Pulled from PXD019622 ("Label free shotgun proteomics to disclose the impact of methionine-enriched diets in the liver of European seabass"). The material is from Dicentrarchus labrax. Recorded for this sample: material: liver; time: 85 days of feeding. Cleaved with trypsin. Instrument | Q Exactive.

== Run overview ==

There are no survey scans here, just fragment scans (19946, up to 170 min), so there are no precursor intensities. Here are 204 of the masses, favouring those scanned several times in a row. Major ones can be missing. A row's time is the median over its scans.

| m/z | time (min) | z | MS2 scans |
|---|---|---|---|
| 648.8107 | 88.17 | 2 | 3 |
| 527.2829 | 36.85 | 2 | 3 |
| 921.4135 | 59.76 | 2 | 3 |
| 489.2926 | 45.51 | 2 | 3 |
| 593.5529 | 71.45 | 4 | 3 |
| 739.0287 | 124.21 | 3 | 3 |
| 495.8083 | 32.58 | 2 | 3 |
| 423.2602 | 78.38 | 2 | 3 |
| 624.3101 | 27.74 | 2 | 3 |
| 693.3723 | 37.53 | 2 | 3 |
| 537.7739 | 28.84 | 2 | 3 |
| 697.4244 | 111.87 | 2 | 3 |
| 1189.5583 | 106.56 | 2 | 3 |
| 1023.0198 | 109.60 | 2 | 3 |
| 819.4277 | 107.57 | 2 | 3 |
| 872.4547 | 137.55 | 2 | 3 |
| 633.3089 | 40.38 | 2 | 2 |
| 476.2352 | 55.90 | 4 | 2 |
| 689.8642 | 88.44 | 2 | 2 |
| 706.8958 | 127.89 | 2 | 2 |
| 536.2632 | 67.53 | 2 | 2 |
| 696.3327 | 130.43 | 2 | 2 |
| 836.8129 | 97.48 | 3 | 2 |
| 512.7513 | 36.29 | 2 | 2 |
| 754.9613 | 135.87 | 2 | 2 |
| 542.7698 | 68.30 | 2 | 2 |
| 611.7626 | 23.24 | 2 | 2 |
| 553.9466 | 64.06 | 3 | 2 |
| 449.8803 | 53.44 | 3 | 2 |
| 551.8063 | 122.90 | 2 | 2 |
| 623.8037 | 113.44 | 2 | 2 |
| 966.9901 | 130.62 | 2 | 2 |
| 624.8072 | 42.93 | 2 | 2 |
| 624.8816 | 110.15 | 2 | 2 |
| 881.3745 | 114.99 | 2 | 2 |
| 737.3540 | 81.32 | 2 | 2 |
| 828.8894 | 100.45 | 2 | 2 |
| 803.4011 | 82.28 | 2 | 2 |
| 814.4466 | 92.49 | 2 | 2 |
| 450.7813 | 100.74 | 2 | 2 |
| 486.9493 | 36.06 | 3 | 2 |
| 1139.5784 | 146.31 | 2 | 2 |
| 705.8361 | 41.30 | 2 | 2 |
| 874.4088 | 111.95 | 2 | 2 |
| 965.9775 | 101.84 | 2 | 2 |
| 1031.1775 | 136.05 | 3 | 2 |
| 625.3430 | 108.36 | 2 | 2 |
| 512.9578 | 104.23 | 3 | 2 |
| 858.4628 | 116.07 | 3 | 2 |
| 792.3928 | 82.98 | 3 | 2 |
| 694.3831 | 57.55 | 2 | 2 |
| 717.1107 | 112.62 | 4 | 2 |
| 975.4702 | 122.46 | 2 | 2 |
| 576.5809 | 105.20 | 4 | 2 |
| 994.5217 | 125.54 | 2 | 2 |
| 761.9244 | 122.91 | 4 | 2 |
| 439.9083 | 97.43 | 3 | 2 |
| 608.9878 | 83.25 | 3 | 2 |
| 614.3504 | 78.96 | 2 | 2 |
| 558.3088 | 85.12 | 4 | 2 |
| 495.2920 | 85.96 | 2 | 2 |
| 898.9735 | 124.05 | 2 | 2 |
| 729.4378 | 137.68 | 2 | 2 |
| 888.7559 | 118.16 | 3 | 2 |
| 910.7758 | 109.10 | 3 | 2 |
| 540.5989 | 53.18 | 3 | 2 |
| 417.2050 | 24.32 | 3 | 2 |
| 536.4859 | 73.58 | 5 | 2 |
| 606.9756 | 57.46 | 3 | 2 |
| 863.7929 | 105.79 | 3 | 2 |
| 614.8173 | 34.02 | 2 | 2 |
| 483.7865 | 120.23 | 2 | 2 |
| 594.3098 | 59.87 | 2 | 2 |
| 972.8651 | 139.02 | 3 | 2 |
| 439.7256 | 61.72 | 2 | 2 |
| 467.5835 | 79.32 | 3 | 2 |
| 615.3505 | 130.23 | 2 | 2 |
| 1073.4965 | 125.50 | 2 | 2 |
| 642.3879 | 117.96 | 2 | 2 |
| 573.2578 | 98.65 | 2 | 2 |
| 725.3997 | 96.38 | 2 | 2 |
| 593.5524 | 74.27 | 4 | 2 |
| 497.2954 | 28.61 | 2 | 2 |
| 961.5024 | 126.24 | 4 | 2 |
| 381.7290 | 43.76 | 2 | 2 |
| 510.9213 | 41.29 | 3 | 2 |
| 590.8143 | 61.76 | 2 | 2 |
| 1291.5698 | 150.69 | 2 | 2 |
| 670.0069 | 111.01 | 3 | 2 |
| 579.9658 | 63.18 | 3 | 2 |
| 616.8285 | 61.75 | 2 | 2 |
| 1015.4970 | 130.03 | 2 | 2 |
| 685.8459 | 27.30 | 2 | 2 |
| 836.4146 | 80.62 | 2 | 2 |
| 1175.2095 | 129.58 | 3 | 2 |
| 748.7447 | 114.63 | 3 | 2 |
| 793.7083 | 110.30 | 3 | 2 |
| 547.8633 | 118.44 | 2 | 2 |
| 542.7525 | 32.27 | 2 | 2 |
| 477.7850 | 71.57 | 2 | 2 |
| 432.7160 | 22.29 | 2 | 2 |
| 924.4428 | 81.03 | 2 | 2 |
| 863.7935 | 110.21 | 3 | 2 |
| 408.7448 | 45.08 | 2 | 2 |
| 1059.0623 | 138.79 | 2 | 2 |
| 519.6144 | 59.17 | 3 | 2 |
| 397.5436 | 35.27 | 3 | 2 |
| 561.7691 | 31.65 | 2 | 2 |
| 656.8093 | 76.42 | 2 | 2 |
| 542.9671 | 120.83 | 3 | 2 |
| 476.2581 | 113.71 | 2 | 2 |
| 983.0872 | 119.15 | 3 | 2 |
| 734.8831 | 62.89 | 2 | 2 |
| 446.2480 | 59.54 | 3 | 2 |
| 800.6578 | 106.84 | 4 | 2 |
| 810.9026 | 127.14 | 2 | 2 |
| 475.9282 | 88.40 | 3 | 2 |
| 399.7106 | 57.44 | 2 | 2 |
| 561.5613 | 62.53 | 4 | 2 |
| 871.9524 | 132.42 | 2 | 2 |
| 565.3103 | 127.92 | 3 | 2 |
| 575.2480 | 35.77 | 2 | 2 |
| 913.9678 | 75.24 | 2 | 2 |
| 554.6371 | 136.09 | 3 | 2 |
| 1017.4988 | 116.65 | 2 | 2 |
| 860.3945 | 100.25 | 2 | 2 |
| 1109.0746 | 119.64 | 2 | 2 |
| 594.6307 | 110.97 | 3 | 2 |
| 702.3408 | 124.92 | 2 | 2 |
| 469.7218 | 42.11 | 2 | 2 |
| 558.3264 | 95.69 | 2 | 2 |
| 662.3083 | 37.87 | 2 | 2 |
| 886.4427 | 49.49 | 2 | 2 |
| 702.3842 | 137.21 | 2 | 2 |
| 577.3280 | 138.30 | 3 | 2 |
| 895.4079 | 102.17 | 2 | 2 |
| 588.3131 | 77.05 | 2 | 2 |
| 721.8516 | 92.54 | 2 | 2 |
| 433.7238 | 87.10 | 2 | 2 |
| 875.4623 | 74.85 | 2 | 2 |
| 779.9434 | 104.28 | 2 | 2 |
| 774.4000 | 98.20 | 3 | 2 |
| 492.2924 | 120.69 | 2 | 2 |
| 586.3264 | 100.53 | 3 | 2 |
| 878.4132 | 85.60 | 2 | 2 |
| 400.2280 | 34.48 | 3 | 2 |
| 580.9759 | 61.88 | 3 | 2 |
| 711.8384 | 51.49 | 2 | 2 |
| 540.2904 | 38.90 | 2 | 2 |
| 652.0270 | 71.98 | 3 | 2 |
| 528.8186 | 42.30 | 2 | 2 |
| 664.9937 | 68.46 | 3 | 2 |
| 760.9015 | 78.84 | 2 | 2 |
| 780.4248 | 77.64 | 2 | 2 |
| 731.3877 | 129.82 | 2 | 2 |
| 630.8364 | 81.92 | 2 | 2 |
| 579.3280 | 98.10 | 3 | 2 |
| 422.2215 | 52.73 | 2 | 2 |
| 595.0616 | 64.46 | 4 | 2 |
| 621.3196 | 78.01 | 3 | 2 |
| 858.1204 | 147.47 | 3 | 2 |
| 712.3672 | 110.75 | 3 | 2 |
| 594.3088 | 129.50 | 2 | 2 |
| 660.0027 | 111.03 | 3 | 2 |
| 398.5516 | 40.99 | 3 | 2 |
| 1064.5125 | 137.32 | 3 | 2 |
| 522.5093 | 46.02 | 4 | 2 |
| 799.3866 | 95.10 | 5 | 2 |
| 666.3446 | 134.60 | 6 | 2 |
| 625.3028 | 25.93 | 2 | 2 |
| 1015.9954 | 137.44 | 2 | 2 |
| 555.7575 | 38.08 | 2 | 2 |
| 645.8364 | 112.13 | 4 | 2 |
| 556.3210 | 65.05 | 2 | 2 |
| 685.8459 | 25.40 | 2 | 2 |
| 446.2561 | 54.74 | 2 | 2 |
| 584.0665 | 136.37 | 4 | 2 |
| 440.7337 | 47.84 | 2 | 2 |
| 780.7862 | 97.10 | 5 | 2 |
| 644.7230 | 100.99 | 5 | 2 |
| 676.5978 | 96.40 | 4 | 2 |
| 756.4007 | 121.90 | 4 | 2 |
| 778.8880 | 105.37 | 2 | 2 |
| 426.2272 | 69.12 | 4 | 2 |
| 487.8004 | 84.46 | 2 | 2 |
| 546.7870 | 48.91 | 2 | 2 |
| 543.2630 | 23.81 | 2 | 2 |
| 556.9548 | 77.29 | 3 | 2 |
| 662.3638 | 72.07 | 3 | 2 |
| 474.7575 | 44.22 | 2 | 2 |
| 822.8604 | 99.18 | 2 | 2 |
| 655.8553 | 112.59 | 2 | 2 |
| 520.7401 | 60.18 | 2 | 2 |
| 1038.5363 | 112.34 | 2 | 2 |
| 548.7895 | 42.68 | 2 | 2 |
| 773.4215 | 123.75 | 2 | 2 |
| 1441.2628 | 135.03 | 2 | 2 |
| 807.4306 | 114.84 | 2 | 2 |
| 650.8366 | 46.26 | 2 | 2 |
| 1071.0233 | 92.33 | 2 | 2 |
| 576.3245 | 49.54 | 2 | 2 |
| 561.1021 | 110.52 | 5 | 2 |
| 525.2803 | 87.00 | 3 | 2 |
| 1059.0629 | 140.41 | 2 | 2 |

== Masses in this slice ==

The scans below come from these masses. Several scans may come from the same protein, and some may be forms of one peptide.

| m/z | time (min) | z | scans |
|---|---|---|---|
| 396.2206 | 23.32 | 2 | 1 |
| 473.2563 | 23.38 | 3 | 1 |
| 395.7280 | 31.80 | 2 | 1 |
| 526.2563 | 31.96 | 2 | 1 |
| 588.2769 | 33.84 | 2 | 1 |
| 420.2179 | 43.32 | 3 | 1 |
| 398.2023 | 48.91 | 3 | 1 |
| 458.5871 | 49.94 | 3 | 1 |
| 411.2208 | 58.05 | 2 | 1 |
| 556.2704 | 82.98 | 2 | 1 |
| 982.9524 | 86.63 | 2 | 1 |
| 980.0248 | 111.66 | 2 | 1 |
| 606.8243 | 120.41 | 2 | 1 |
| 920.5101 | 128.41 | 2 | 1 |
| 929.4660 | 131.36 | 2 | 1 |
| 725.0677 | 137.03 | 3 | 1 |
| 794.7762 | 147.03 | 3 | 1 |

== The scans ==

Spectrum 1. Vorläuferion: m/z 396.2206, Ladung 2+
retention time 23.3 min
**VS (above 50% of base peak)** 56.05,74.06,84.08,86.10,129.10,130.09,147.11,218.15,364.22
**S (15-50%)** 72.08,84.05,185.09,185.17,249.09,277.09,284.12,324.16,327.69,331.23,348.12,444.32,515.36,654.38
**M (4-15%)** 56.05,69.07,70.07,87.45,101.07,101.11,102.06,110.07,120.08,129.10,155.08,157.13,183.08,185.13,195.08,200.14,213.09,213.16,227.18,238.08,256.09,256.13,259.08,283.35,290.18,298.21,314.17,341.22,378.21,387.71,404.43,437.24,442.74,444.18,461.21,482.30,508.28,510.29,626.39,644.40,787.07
First choice: M(+15.99)EAIIAK
Est. probability: 99%
Competing matches: none found
Annotation: 147.11 is y(1) | 218.15 is y(2) | 331.23 is y(3) | 444.32 is y(4) | 515.36 is y(5) | 644.40 is y(6) | 277.09 is b(2) | 348.12 is b(3) | 461.21 is b(4) | 129.10 is y(1)-H2O | 130.09 is y(1)-NH3 | 200.14 is y(2)-H2O | 626.39 is y(6)-H2O | 213.09 is b(2)-CH4SO | 259.08 is b(2)-H2O | 284.12 is b(3)-CH4SO | 510.29 is b(5)-CH4SO | 249.09 is a(2) | 364.22 is precursor-CH4SO++ | 387.71 is precursor-NH3++ | 298.21 is internal AII | 314.17 is internal EAI | 84.05 is immonium E-H2O | 84.08 is immonium K-NH3 | 86.10 is immonium L/I | 101.11 is immonium K | 102.06 is immonium E

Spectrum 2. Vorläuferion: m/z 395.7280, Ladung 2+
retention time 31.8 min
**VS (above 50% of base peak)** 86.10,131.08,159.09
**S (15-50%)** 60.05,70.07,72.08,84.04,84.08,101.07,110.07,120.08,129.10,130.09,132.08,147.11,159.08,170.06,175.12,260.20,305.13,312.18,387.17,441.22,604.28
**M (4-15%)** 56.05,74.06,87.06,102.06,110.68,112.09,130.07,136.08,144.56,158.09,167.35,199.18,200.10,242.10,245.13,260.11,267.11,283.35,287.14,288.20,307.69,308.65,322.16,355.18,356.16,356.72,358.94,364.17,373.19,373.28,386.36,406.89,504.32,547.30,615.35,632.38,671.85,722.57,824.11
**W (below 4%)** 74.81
First choice: SAQMILK
Est. probability: 99%
Competing matches: none found
Annotation: 147.11 is y(1) | 260.20 is y(2) | 373.28 is y(3) | 504.32 is y(4) | 632.38 is y(5) | 159.08 is b(2) | 287.14 is b(3) | 129.10 is y(1)-H2O | 130.09 is y(1)-NH3 | 615.35 is y(5)-NH3 | 60.05 is a(1) | 131.08 is a(2) | 373.19 is internal QMI | 84.04 is immonium Q-NH3 | 84.08 is immonium K-NH3 | 86.10 is immonium L/I | 101.07 is immonium Q

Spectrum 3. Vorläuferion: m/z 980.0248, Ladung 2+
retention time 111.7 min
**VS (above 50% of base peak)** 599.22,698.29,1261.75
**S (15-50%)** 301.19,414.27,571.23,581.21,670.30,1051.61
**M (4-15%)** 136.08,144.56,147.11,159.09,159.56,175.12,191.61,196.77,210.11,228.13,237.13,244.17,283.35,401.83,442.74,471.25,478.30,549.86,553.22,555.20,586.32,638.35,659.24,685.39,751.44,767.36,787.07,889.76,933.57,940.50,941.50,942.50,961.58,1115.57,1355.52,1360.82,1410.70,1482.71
First choice: DMNTHVPLPGIVVGDIGPK
Est. probability: 99%
Competing matches: none found
Annotation: 147.11 is y(1) | 244.17 is y(2) | 301.19 is y(3) | 414.27 is y(4) | 586.32 is y(6) | 685.39 is y(7) | 1051.61 is y(11) | 1261.75 is y(13) | 1360.82 is y(14) | 599.22 is b(5) | 698.29 is b(6) | 581.21 is b(5)-H2O | 571.23 is a(5) | 670.30 is a(6) | 237.13 is internal HV | 478.30 is internal PLPGI

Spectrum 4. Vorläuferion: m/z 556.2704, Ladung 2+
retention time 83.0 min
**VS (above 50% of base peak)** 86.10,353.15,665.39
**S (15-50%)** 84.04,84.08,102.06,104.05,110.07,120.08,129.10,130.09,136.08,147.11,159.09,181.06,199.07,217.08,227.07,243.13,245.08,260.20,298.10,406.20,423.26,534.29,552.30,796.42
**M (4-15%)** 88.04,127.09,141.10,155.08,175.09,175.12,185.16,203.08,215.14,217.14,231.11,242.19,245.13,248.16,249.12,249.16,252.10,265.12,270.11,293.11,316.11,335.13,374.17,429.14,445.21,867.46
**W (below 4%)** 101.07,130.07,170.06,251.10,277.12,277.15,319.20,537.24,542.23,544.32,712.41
First choice: EDAMIEYLK
Est. probability: 99%
Competing matches: none found
Annotation: 147.11 is y(1) | 260.20 is y(2) | 423.26 is y(3) | 552.30 is y(4) | 665.39 is y(5) | 796.42 is y(6) | 867.46 is y(7) | 245.08 is b(2) | 316.11 is b(3) | 129.10 is y(1)-H2O | 130.09 is y(1)-NH3 | 242.19 is y(2)-H2O | 534.29 is y(4)-H2O | 227.07 is b(2)-H2O | 298.10 is b(3)-H2O | 429.14 is b(4)-H2O | 542.23 is b(5)-H2O | 102.06 is a(1) | 217.08 is a(2) | 175.09 is internal AM-CO | 203.08 is internal AM | 215.14 is internal IE-CO | 217.14 is internal MI-CO | 243.13 is internal IE | 245.13 is internal MI | 249.16 is internal YL-CO | 265.12 is internal EY-CO | 277.15 is internal YL | 293.11 is internal EY | 374.17 is internal MIE | 406.20 is internal IEY | 445.21 is internal AMIE | 537.24 is internal MIEY | 84.04 is immonium E-H2O | 84.08 is immonium K-NH3 | 86.10 is immonium L/I | 88.04 is immonium D | 104.05 is immonium M | 136.08 is immonium Y

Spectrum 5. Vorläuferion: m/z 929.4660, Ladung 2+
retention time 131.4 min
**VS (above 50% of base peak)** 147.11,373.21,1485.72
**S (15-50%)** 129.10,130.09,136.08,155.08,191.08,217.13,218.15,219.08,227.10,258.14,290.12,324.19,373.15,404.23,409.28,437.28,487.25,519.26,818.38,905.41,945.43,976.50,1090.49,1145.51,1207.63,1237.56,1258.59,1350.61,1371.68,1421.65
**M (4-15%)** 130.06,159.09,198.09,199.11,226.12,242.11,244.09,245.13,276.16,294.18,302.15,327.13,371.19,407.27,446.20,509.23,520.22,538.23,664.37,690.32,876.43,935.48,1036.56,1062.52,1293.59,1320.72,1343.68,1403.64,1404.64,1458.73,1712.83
First choice: unassigned

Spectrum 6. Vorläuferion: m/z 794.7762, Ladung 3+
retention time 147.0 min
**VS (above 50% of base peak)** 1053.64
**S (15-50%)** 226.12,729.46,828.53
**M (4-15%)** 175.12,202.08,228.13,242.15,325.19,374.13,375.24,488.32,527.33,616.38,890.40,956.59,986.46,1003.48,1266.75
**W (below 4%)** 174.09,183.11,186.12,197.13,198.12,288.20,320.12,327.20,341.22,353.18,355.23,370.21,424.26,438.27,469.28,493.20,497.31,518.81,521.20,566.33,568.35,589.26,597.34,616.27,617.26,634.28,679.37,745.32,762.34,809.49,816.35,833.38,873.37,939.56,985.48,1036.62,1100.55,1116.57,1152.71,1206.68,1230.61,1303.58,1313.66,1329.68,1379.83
First choice: NSGDFLQAGLLNVPQVLQISIR
Est. probability: 99%
Competing matches: none found
Annotation: 175.12 is y(1) | 288.20 is y(2) | 375.24 is y(3) | 488.32 is y(4) | 616.38 is y(5) | 729.46 is y(6) | 828.53 is y(7) | 956.59 is y(8) | 1053.64 is y(9) | 527.33 is y(9)++ | 1152.71 is y(10) | 1266.75 is y(11) | 1379.83 is y(12) | 202.08 is b(2) | 374.13 is b(4) | 521.20 is b(5) | 634.28 is b(6) | 762.34 is b(7) | 833.38 is b(8) | 890.40 is b(9) | 1003.48 is b(10) | 1116.57 is b(11) | 1230.61 is b(12) | 1329.68 is b(13) | 939.56 is y(8)-NH3 | 1036.62 is y(9)-NH3 | 518.81 is y(9)-NH3++ | 568.35 is y(10)-NH3++ | 616.27 is b(6)-H2O | 617.26 is b(6)-NH3 | 745.32 is b(7)-NH3 | 816.35 is b(8)-NH3 | 873.37 is b(9)-NH3 | 985.48 is b(10)-H2O | 986.46 is b(10)-NH3 | 174.09 is a(2) | 493.20 is a(5) | 197.13 is internal VP | 198.12 is internal PQ-CO | 226.12 is internal PQ | 228.13 is internal LN | 242.15 is internal LQ | 320.12 is internal GDF | 325.19 is internal VPQ | 327.20 is internal LNV | 341.22 is internal LLN | 355.23 is internal LQI | 370.21 is internal LQAG | 424.26 is internal LNVP | 438.27 is internal PQVL | 469.28 is internal QVLQ | 566.33 is internal PQVLQ

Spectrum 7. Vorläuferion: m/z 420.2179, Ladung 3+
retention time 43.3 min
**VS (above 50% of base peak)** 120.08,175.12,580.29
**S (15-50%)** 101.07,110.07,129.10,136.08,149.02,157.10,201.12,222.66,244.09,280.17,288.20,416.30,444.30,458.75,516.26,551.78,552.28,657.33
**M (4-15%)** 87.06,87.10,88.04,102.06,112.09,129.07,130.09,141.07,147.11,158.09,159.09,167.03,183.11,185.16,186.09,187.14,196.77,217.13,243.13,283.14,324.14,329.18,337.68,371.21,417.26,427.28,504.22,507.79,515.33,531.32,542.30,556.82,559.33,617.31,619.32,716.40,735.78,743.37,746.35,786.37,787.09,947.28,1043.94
First choice: VGADLEDDIRR
Est. probability: 99%
Competing matches: none found
Annotation: 175.12 is y(1) | 444.30 is y(3) | 222.66 is y(3)++ | 559.33 is y(4) | 280.17 is y(4)++ | 337.68 is y(5)++ | 458.75 is y(7)++ | 516.26 is y(8)++ | 551.78 is y(9)++ | 580.29 is y(10)++ | 157.10 is b(2) | 158.09 is y(1)-NH3 | 427.28 is y(3)-NH3 | 542.30 is y(4)-NH3 | 657.33 is y(5)-NH3 | 786.37 is y(6)-NH3 | 129.10 is a(2) | 101.07 is internal GA-CO | 129.07 is internal GA | 243.13 is internal LE | 244.09 is internal GAD | 88.04 is immonium D | 102.06 is immonium E | 112.09 is immonium R-NH3 | 552.28 is y(9)++ M+1

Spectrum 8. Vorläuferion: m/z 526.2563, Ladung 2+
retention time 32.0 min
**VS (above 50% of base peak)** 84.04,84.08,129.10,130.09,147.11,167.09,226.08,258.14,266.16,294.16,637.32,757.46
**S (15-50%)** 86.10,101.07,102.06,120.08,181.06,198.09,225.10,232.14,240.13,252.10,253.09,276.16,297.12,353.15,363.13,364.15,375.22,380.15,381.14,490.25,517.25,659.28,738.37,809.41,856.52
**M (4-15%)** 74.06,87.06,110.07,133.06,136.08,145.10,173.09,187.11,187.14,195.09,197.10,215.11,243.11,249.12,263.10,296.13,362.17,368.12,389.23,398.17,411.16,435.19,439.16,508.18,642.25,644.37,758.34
First choice: QNATFDVEK
Est. probability: 99%
Competing matches: none found
Annotation: 147.11 is y(1) | 276.16 is y(2) | 375.22 is y(3) | 490.25 is y(4) | 637.32 is y(5) | 738.37 is y(6) | 809.41 is y(7) | 243.11 is b(2) | 129.10 is y(1)-H2O | 130.09 is y(1)-NH3 | 258.14 is y(2)-H2O | 225.10 is b(2)-H2O | 226.08 is b(2)-NH3 | 296.13 is b(3)-H2O | 297.12 is b(3)-NH3 | 398.17 is b(4)-NH3 | 659.28 is b(6)-H2O | 758.34 is b(7)-H2O | 101.07 is a(1) | 215.11 is a(2) | 517.25 is precursor-H2O++ | 145.10 is internal AT-CO | 173.09 is internal AT | 249.12 is internal TF | 263.10 is internal FD | 362.17 is internal FDV | 364.15 is internal TFD | 435.19 is internal ATFD | 74.06 is immonium T | 84.04 is immonium E-H2O | 84.08 is immonium K-NH3 | 87.06 is immonium N | 102.06 is immonium E | 120.08 is immonium F

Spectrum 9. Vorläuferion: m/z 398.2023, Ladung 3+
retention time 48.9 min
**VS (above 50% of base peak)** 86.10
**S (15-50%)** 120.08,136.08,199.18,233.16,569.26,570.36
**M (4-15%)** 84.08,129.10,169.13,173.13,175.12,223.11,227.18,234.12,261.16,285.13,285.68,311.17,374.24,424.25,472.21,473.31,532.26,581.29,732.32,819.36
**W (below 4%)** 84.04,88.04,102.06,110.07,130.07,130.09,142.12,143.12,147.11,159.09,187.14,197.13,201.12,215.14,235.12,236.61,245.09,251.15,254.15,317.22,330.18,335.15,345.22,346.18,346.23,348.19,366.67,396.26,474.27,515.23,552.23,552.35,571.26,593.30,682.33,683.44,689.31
First choice: IFLSYPHC(+57.02)R
Est. probability: 99%
Competing matches: none found
Annotation: 175.12 is y(1) | 335.15 is y(2) | 472.21 is y(3) | 236.61 is y(3)++ | 569.26 is y(4) | 285.13 is y(4)++ | 732.32 is y(5) | 366.67 is y(5)++ | 819.36 is y(6) | 261.16 is b(2) | 374.24 is b(3) | 552.23 is y(4)-NH3 | 233.16 is a(2) | 173.13 is internal LS-CO | 201.12 is internal LS | 235.12 is internal PH | 330.18 is internal FLS-H2O | 348.19 is internal FLS | 86.10 is immonium L/I | 110.07 is immonium H | 120.08 is immonium F | 136.08 is immonium Y
Probable second peptide in the scan: ILPVGGIK (2+), giving 147.11 is y(1) | 227.18 is b(2) | 317.22 is y(3) | 473.31 is y(5) | 570.36 is y(6) | 683.44 is y(7)

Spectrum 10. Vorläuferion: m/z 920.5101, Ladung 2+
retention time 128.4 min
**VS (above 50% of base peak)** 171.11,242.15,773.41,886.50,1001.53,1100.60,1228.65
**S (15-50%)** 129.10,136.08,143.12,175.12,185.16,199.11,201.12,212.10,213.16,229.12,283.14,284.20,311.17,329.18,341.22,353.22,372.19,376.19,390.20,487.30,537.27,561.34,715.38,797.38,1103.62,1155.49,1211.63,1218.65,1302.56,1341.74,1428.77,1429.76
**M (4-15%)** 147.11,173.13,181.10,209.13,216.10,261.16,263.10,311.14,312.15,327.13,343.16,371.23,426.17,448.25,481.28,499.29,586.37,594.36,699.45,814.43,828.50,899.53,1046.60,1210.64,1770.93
First choice: AVLQSLQVDLPDLSVSR
Est. probability: 99%
Competing matches: none found
Annotation: 175.12 is y(1) | 448.25 is y(4) | 561.34 is y(5) | 773.41 is y(7) | 886.50 is y(8) | 1001.53 is y(9) | 1100.60 is y(10) | 1228.65 is y(11) | 1341.74 is y(12) | 1428.77 is y(13) | 171.11 is b(2) | 284.20 is b(3) | 499.29 is b(5) | 1210.64 is y(11)-H2O | 1211.63 is y(11)-NH3 | 481.28 is b(5)-H2O | 594.36 is b(6)-H2O | 143.12 is a(2) | 173.13 is internal SL-CO | 185.16 is internal VL-CO | 201.12 is internal SL | 213.16 is internal VL | 216.10 is internal QS | 242.15 is internal LQ | 311.17 is internal LQS-H2O | 329.18 is internal LQS | 341.22 is internal VLQ | 343.16 is internal QVD | 1429.76 is y(13) M+1
Probable second peptide in the scan: IDFYFDENPYFENK (2+), giving 147.11 is y(1) | 229.12 is b(2) | 261.16 is y(2) | 376.19 is b(3) | 390.20 is y(3) | 537.27 is y(4) | 797.38 is y(6) | 1155.49 is y(9) | 1302.56 is y(10)

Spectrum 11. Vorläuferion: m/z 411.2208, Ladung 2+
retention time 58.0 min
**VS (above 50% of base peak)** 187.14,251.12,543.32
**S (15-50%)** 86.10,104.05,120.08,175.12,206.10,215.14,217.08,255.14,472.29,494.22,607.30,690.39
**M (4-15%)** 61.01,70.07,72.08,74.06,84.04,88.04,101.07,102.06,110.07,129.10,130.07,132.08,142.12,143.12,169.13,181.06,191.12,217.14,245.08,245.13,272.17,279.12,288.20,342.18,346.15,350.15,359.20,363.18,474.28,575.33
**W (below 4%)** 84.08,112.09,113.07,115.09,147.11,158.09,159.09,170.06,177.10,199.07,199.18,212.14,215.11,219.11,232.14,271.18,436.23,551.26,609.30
First choice: MFALSPR
Est. probability: 99%
Competing matches: none found
Annotation: 175.12 is y(1) | 272.17 is y(2) | 359.20 is y(3) | 472.29 is y(4) | 543.32 is y(5) | 690.39 is y(6) | 279.12 is b(2) | 350.15 is b(3) | 158.09 is y(1)-NH3 | 255.14 is y(2)-NH3 | 342.18 is y(3)-NH3 | 251.12 is a(2) | 191.12 is internal FA-CO | 219.11 is internal FA | 70.07 is immonium P | 86.10 is immonium L/I | 104.05 is immonium M | 112.09 is immonium R-NH3 | 120.08 is immonium F

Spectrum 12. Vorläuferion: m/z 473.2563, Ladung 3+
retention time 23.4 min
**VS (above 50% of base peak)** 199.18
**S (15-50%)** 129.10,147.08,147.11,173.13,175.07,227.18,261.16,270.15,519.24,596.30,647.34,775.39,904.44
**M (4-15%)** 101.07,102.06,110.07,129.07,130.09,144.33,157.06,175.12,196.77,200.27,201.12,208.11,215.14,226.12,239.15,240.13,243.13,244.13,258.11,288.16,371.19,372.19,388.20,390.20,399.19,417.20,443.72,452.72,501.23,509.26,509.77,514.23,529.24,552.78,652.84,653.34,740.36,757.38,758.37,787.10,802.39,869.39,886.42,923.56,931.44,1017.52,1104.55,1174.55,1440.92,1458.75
First choice: IISSLEQKEENK
Est. probability: 99%
Competing matches: none found
Annotation: 147.11 is y(1) | 261.16 is y(2) | 390.20 is y(3) | 519.24 is y(4) | 647.34 is y(5) | 775.39 is y(6) | 388.20 is y(6)++ | 904.44 is y(7) | 452.72 is y(7)++ | 1017.52 is y(8) | 509.26 is y(8)++ | 1104.55 is y(9) | 552.78 is y(9)++ | 596.30 is y(10)++ | 652.84 is y(11)++ | 227.18 is b(2) | 129.10 is y(1)-H2O | 130.09 is y(1)-NH3 | 244.13 is y(2)-NH3 | 372.19 is y(3)-H2O | 501.23 is y(4)-H2O | 757.38 is y(6)-H2O | 758.37 is y(6)-NH3 | 886.42 is y(7)-H2O | 443.72 is y(7)-H2O++ | 1174.55 is y(10)-NH3 | 199.18 is a(2) | 147.08 is internal SS-CO | 157.06 is internal SS-H2O | 173.13 is internal IS-CO | 175.07 is internal SS | 201.12 is internal IS | 215.14 is internal LE-CO | 243.13 is internal LE | 258.11 is internal EQ | 270.15 is internal ISS-H2O | 288.16 is internal ISS | 371.19 is internal LEQ | 417.20 is internal SSLE | 101.07 is immonium Q | 102.06 is immonium E | 653.34 is y(11)++ M+1

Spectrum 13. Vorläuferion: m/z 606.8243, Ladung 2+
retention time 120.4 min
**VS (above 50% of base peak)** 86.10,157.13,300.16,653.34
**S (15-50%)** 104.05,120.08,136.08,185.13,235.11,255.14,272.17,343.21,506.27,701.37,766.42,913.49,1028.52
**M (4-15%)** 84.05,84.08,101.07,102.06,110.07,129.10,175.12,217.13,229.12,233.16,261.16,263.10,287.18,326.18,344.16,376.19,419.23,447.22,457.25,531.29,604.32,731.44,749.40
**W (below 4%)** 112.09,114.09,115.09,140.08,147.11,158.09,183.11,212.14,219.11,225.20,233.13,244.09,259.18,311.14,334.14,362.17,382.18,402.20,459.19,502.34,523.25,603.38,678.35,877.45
First choice: AIDFIFYAPR
Est. probability: 99%
Competing matches: none found
Annotation: 175.12 is y(1) | 272.17 is y(2) | 343.21 is y(3) | 506.27 is y(4) | 653.34 is y(5) | 766.42 is y(6) | 913.49 is y(7) | 457.25 is y(7)++ | 1028.52 is y(8) | 185.13 is b(2) | 300.16 is b(3) | 447.22 is b(4) | 158.09 is y(1)-NH3 | 255.14 is y(2)-NH3 | 326.18 is y(3)-NH3 | 749.40 is y(6)-NH3 | 157.13 is a(2) | 419.23 is a(4) | 229.12 is internal ID | 233.16 is internal FI-CO | 235.11 is internal YA | 261.16 is internal FI | 263.10 is internal DF | 311.14 is internal FY | 376.19 is internal IDF | 382.18 is internal FYA | 523.25 is internal DFIF | 86.10 is immonium L/I | 112.09 is immonium R-NH3 | 120.08 is immonium F | 136.08 is immonium Y

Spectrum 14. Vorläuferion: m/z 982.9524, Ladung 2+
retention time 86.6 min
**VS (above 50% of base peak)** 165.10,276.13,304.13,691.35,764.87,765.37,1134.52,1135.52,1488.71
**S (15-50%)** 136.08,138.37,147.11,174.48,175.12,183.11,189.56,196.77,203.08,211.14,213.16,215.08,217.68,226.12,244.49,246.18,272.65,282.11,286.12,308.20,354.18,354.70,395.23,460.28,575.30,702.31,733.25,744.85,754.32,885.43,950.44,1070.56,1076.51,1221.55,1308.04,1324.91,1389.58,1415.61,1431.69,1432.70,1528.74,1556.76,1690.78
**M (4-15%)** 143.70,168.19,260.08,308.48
First choice: FQSNPQQSYYAEFEVK
Est. probability: 90%
Competing matches: none found
Annotation: 147.11 is y(1) | 246.18 is y(2) | 885.43 is y(7) | 1135.52 is y(9) | 1488.71 is y(12) | 744.85 is y(12)++ | 276.13 is b(2) | 702.31 is b(6) | 354.18 is internal PQQ | 136.08 is immonium Y

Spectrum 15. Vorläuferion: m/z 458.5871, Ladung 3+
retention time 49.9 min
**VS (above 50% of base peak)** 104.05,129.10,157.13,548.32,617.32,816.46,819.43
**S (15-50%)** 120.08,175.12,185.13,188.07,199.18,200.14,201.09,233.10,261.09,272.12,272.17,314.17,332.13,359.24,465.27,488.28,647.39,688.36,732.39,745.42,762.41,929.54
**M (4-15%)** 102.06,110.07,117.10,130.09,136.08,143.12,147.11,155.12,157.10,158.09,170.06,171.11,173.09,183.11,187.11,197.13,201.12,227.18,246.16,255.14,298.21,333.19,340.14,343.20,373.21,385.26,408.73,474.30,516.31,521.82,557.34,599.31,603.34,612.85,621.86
First choice: MEAIIAKEELAR
Est. probability: 99%
Competing matches: none found
Annotation: 175.12 is y(1) | 246.16 is y(2) | 359.24 is y(3) | 488.28 is y(4) | 617.32 is y(5) | 745.42 is y(6) | 373.21 is y(6)++ | 816.46 is y(7) | 408.73 is y(7)++ | 929.54 is y(8) | 465.27 is y(8)++ | 521.82 is y(9)++ | 557.34 is y(10)++ | 621.86 is y(11)++ | 261.09 is b(2) | 332.13 is b(3) | 158.09 is y(1)-NH3 | 599.31 is y(5)-H2O | 612.85 is y(11)-H2O++ | 233.10 is a(2) | 157.13 is internal AI-CO | 173.09 is internal EA-CO | 185.13 is internal AI | 199.18 is internal II-CO | 200.14 is internal AK | 201.09 is internal EA | 227.18 is internal II | 298.21 is internal AII | 314.17 is internal EAI | 102.06 is immonium E | 104.05 is immonium M

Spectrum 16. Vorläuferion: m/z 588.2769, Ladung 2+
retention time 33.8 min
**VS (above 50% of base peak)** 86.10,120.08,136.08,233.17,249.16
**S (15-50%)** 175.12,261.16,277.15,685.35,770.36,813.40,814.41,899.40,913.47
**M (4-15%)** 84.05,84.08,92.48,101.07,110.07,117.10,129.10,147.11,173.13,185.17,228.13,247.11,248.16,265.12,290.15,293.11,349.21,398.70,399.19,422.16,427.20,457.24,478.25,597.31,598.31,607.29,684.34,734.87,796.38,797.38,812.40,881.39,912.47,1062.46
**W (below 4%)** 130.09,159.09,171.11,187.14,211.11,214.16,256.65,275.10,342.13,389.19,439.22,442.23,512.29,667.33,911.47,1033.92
First choice: LYEYEETTK
Est. probability: 99%
Competing matches: none found
Annotation: 147.11 is y(1) | 248.16 is y(2) | 349.21 is y(3) | 478.25 is y(4) | 607.29 is y(5) | 770.36 is y(6) | 899.40 is y(7) | 1062.46 is y(8) | 277.15 is b(2) | 129.10 is y(1)-H2O | 130.09 is y(1)-NH3 | 881.39 is y(7)-H2O | 249.16 is a(2) | 265.12 is internal YE-CO | 275.10 is internal YE-H2O | 293.11 is internal YE | 422.16 is internal EYE | 84.05 is immonium E-H2O | 84.08 is immonium K-NH3 | 86.10 is immonium L/I | 136.08 is immonium Y

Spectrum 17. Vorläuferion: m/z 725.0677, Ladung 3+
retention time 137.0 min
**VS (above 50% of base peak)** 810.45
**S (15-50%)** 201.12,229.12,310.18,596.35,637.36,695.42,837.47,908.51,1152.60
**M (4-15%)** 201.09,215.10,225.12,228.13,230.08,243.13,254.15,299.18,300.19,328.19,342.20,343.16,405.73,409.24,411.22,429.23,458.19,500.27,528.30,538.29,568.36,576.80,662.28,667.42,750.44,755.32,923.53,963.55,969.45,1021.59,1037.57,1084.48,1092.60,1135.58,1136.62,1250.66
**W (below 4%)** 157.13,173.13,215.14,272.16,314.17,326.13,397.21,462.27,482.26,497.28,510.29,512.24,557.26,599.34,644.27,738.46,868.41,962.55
First choice: AARPTVVDINDLASLVEVYK
Est. probability: 99%
Competing matches: none found
Annotation: 310.18 is y(2) | 409.24 is y(3) | 538.29 is y(4) | 637.36 is y(5) | 750.44 is y(6) | 837.47 is y(7) | 908.51 is y(8) | 1021.59 is y(9) | 1136.62 is y(10) | 1250.66 is y(11) | 299.18 is b(3) | 497.28 is b(5) | 596.35 is b(6) | 695.42 is b(7) | 810.45 is b(8) | 405.73 is b(8)++ | 923.53 is b(9) | 462.27 is b(9)++ | 1037.57 is b(10) | 1152.60 is b(11) | 576.80 is b(11)++ | 1135.58 is b(11)-NH3 | 568.36 is a(6) | 667.42 is a(7) | 173.13 is internal TV-CO | 201.12 is internal TV | 215.10 is internal VD | 228.13 is internal IN | 229.12 is internal DI | 230.08 is internal ND | 254.15 is internal LAS-H2O | 272.16 is internal LAS | 300.19 is internal TVV | 314.17 is internal VVD | 328.19 is internal VDI | 342.20 is internal LVE | 343.16 is internal DIN | 429.23 is internal SLVE | 458.19 is internal DIND

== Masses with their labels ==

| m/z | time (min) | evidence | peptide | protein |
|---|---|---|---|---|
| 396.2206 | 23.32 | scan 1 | M(+15.99)EAIIAK | ezra |
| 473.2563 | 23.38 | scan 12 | IISSLEQKEENK | 14-3-3 protein epsilon (A0A8C4E4C8) |
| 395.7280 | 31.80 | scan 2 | SAQMILK | acox1 |
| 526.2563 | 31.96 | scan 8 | QNATFDVEK | acox1 |
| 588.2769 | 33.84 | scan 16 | LYEYEETTK | ezra |
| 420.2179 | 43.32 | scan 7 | VGADLEDDIRR | ENOSF1 |
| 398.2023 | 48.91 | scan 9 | IFLSYPHC(+57.02)R | Complement component c3-1 (F8R8R0) |
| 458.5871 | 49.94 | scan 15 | MEAIIAKEELAR | ezra |
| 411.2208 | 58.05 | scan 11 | MFALSPR | Complement component c3-1 (F8R8R0) |
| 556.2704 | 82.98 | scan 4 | EDAMIEYLK | ezra |
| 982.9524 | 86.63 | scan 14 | FQSNPQQSYYAEFEVK | Complement component c3-1 (F8R8R0) |
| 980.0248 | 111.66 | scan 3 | DMNTHVPLPGIVVGDIGPK | acox1 |
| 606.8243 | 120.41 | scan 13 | AIDFIFYAPR | ezra |
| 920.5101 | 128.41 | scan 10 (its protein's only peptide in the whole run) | AVLQSLQVDLPDLSVSR | mars2 (rests on one peptide) |
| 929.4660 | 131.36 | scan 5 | unknown | - |
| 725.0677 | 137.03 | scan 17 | AARPTVVDINDLASLVEVYK | acox1 |
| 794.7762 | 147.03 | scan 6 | NSGDFLQAGLLNVPQVLQISIR | acox1 |

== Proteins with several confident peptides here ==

- Scans 1, 4, 13, 15 and 16: 5 peptides of Ezrin a (ezra, A0A8C4NRF9). These scans cover residues 210-218, 289-298, 376-384 and 419-430 of its 614 residues.
- Scans 2, 3, 6, 8 and 17: 5 peptides of Acyl-coenzyme A oxidase (acox1, A0A8C4HYT9). These scans cover residues 10-18, 67-73, 213-231, 471-490 and 572-593 of its 663 residues.
- Scans 9, 11 and 14: 3 peptides of Complement component c3-1 (C3, F8R8R0). These scans cover residues 150-156, 217-232 and 1571-1579 of its 1653 residues.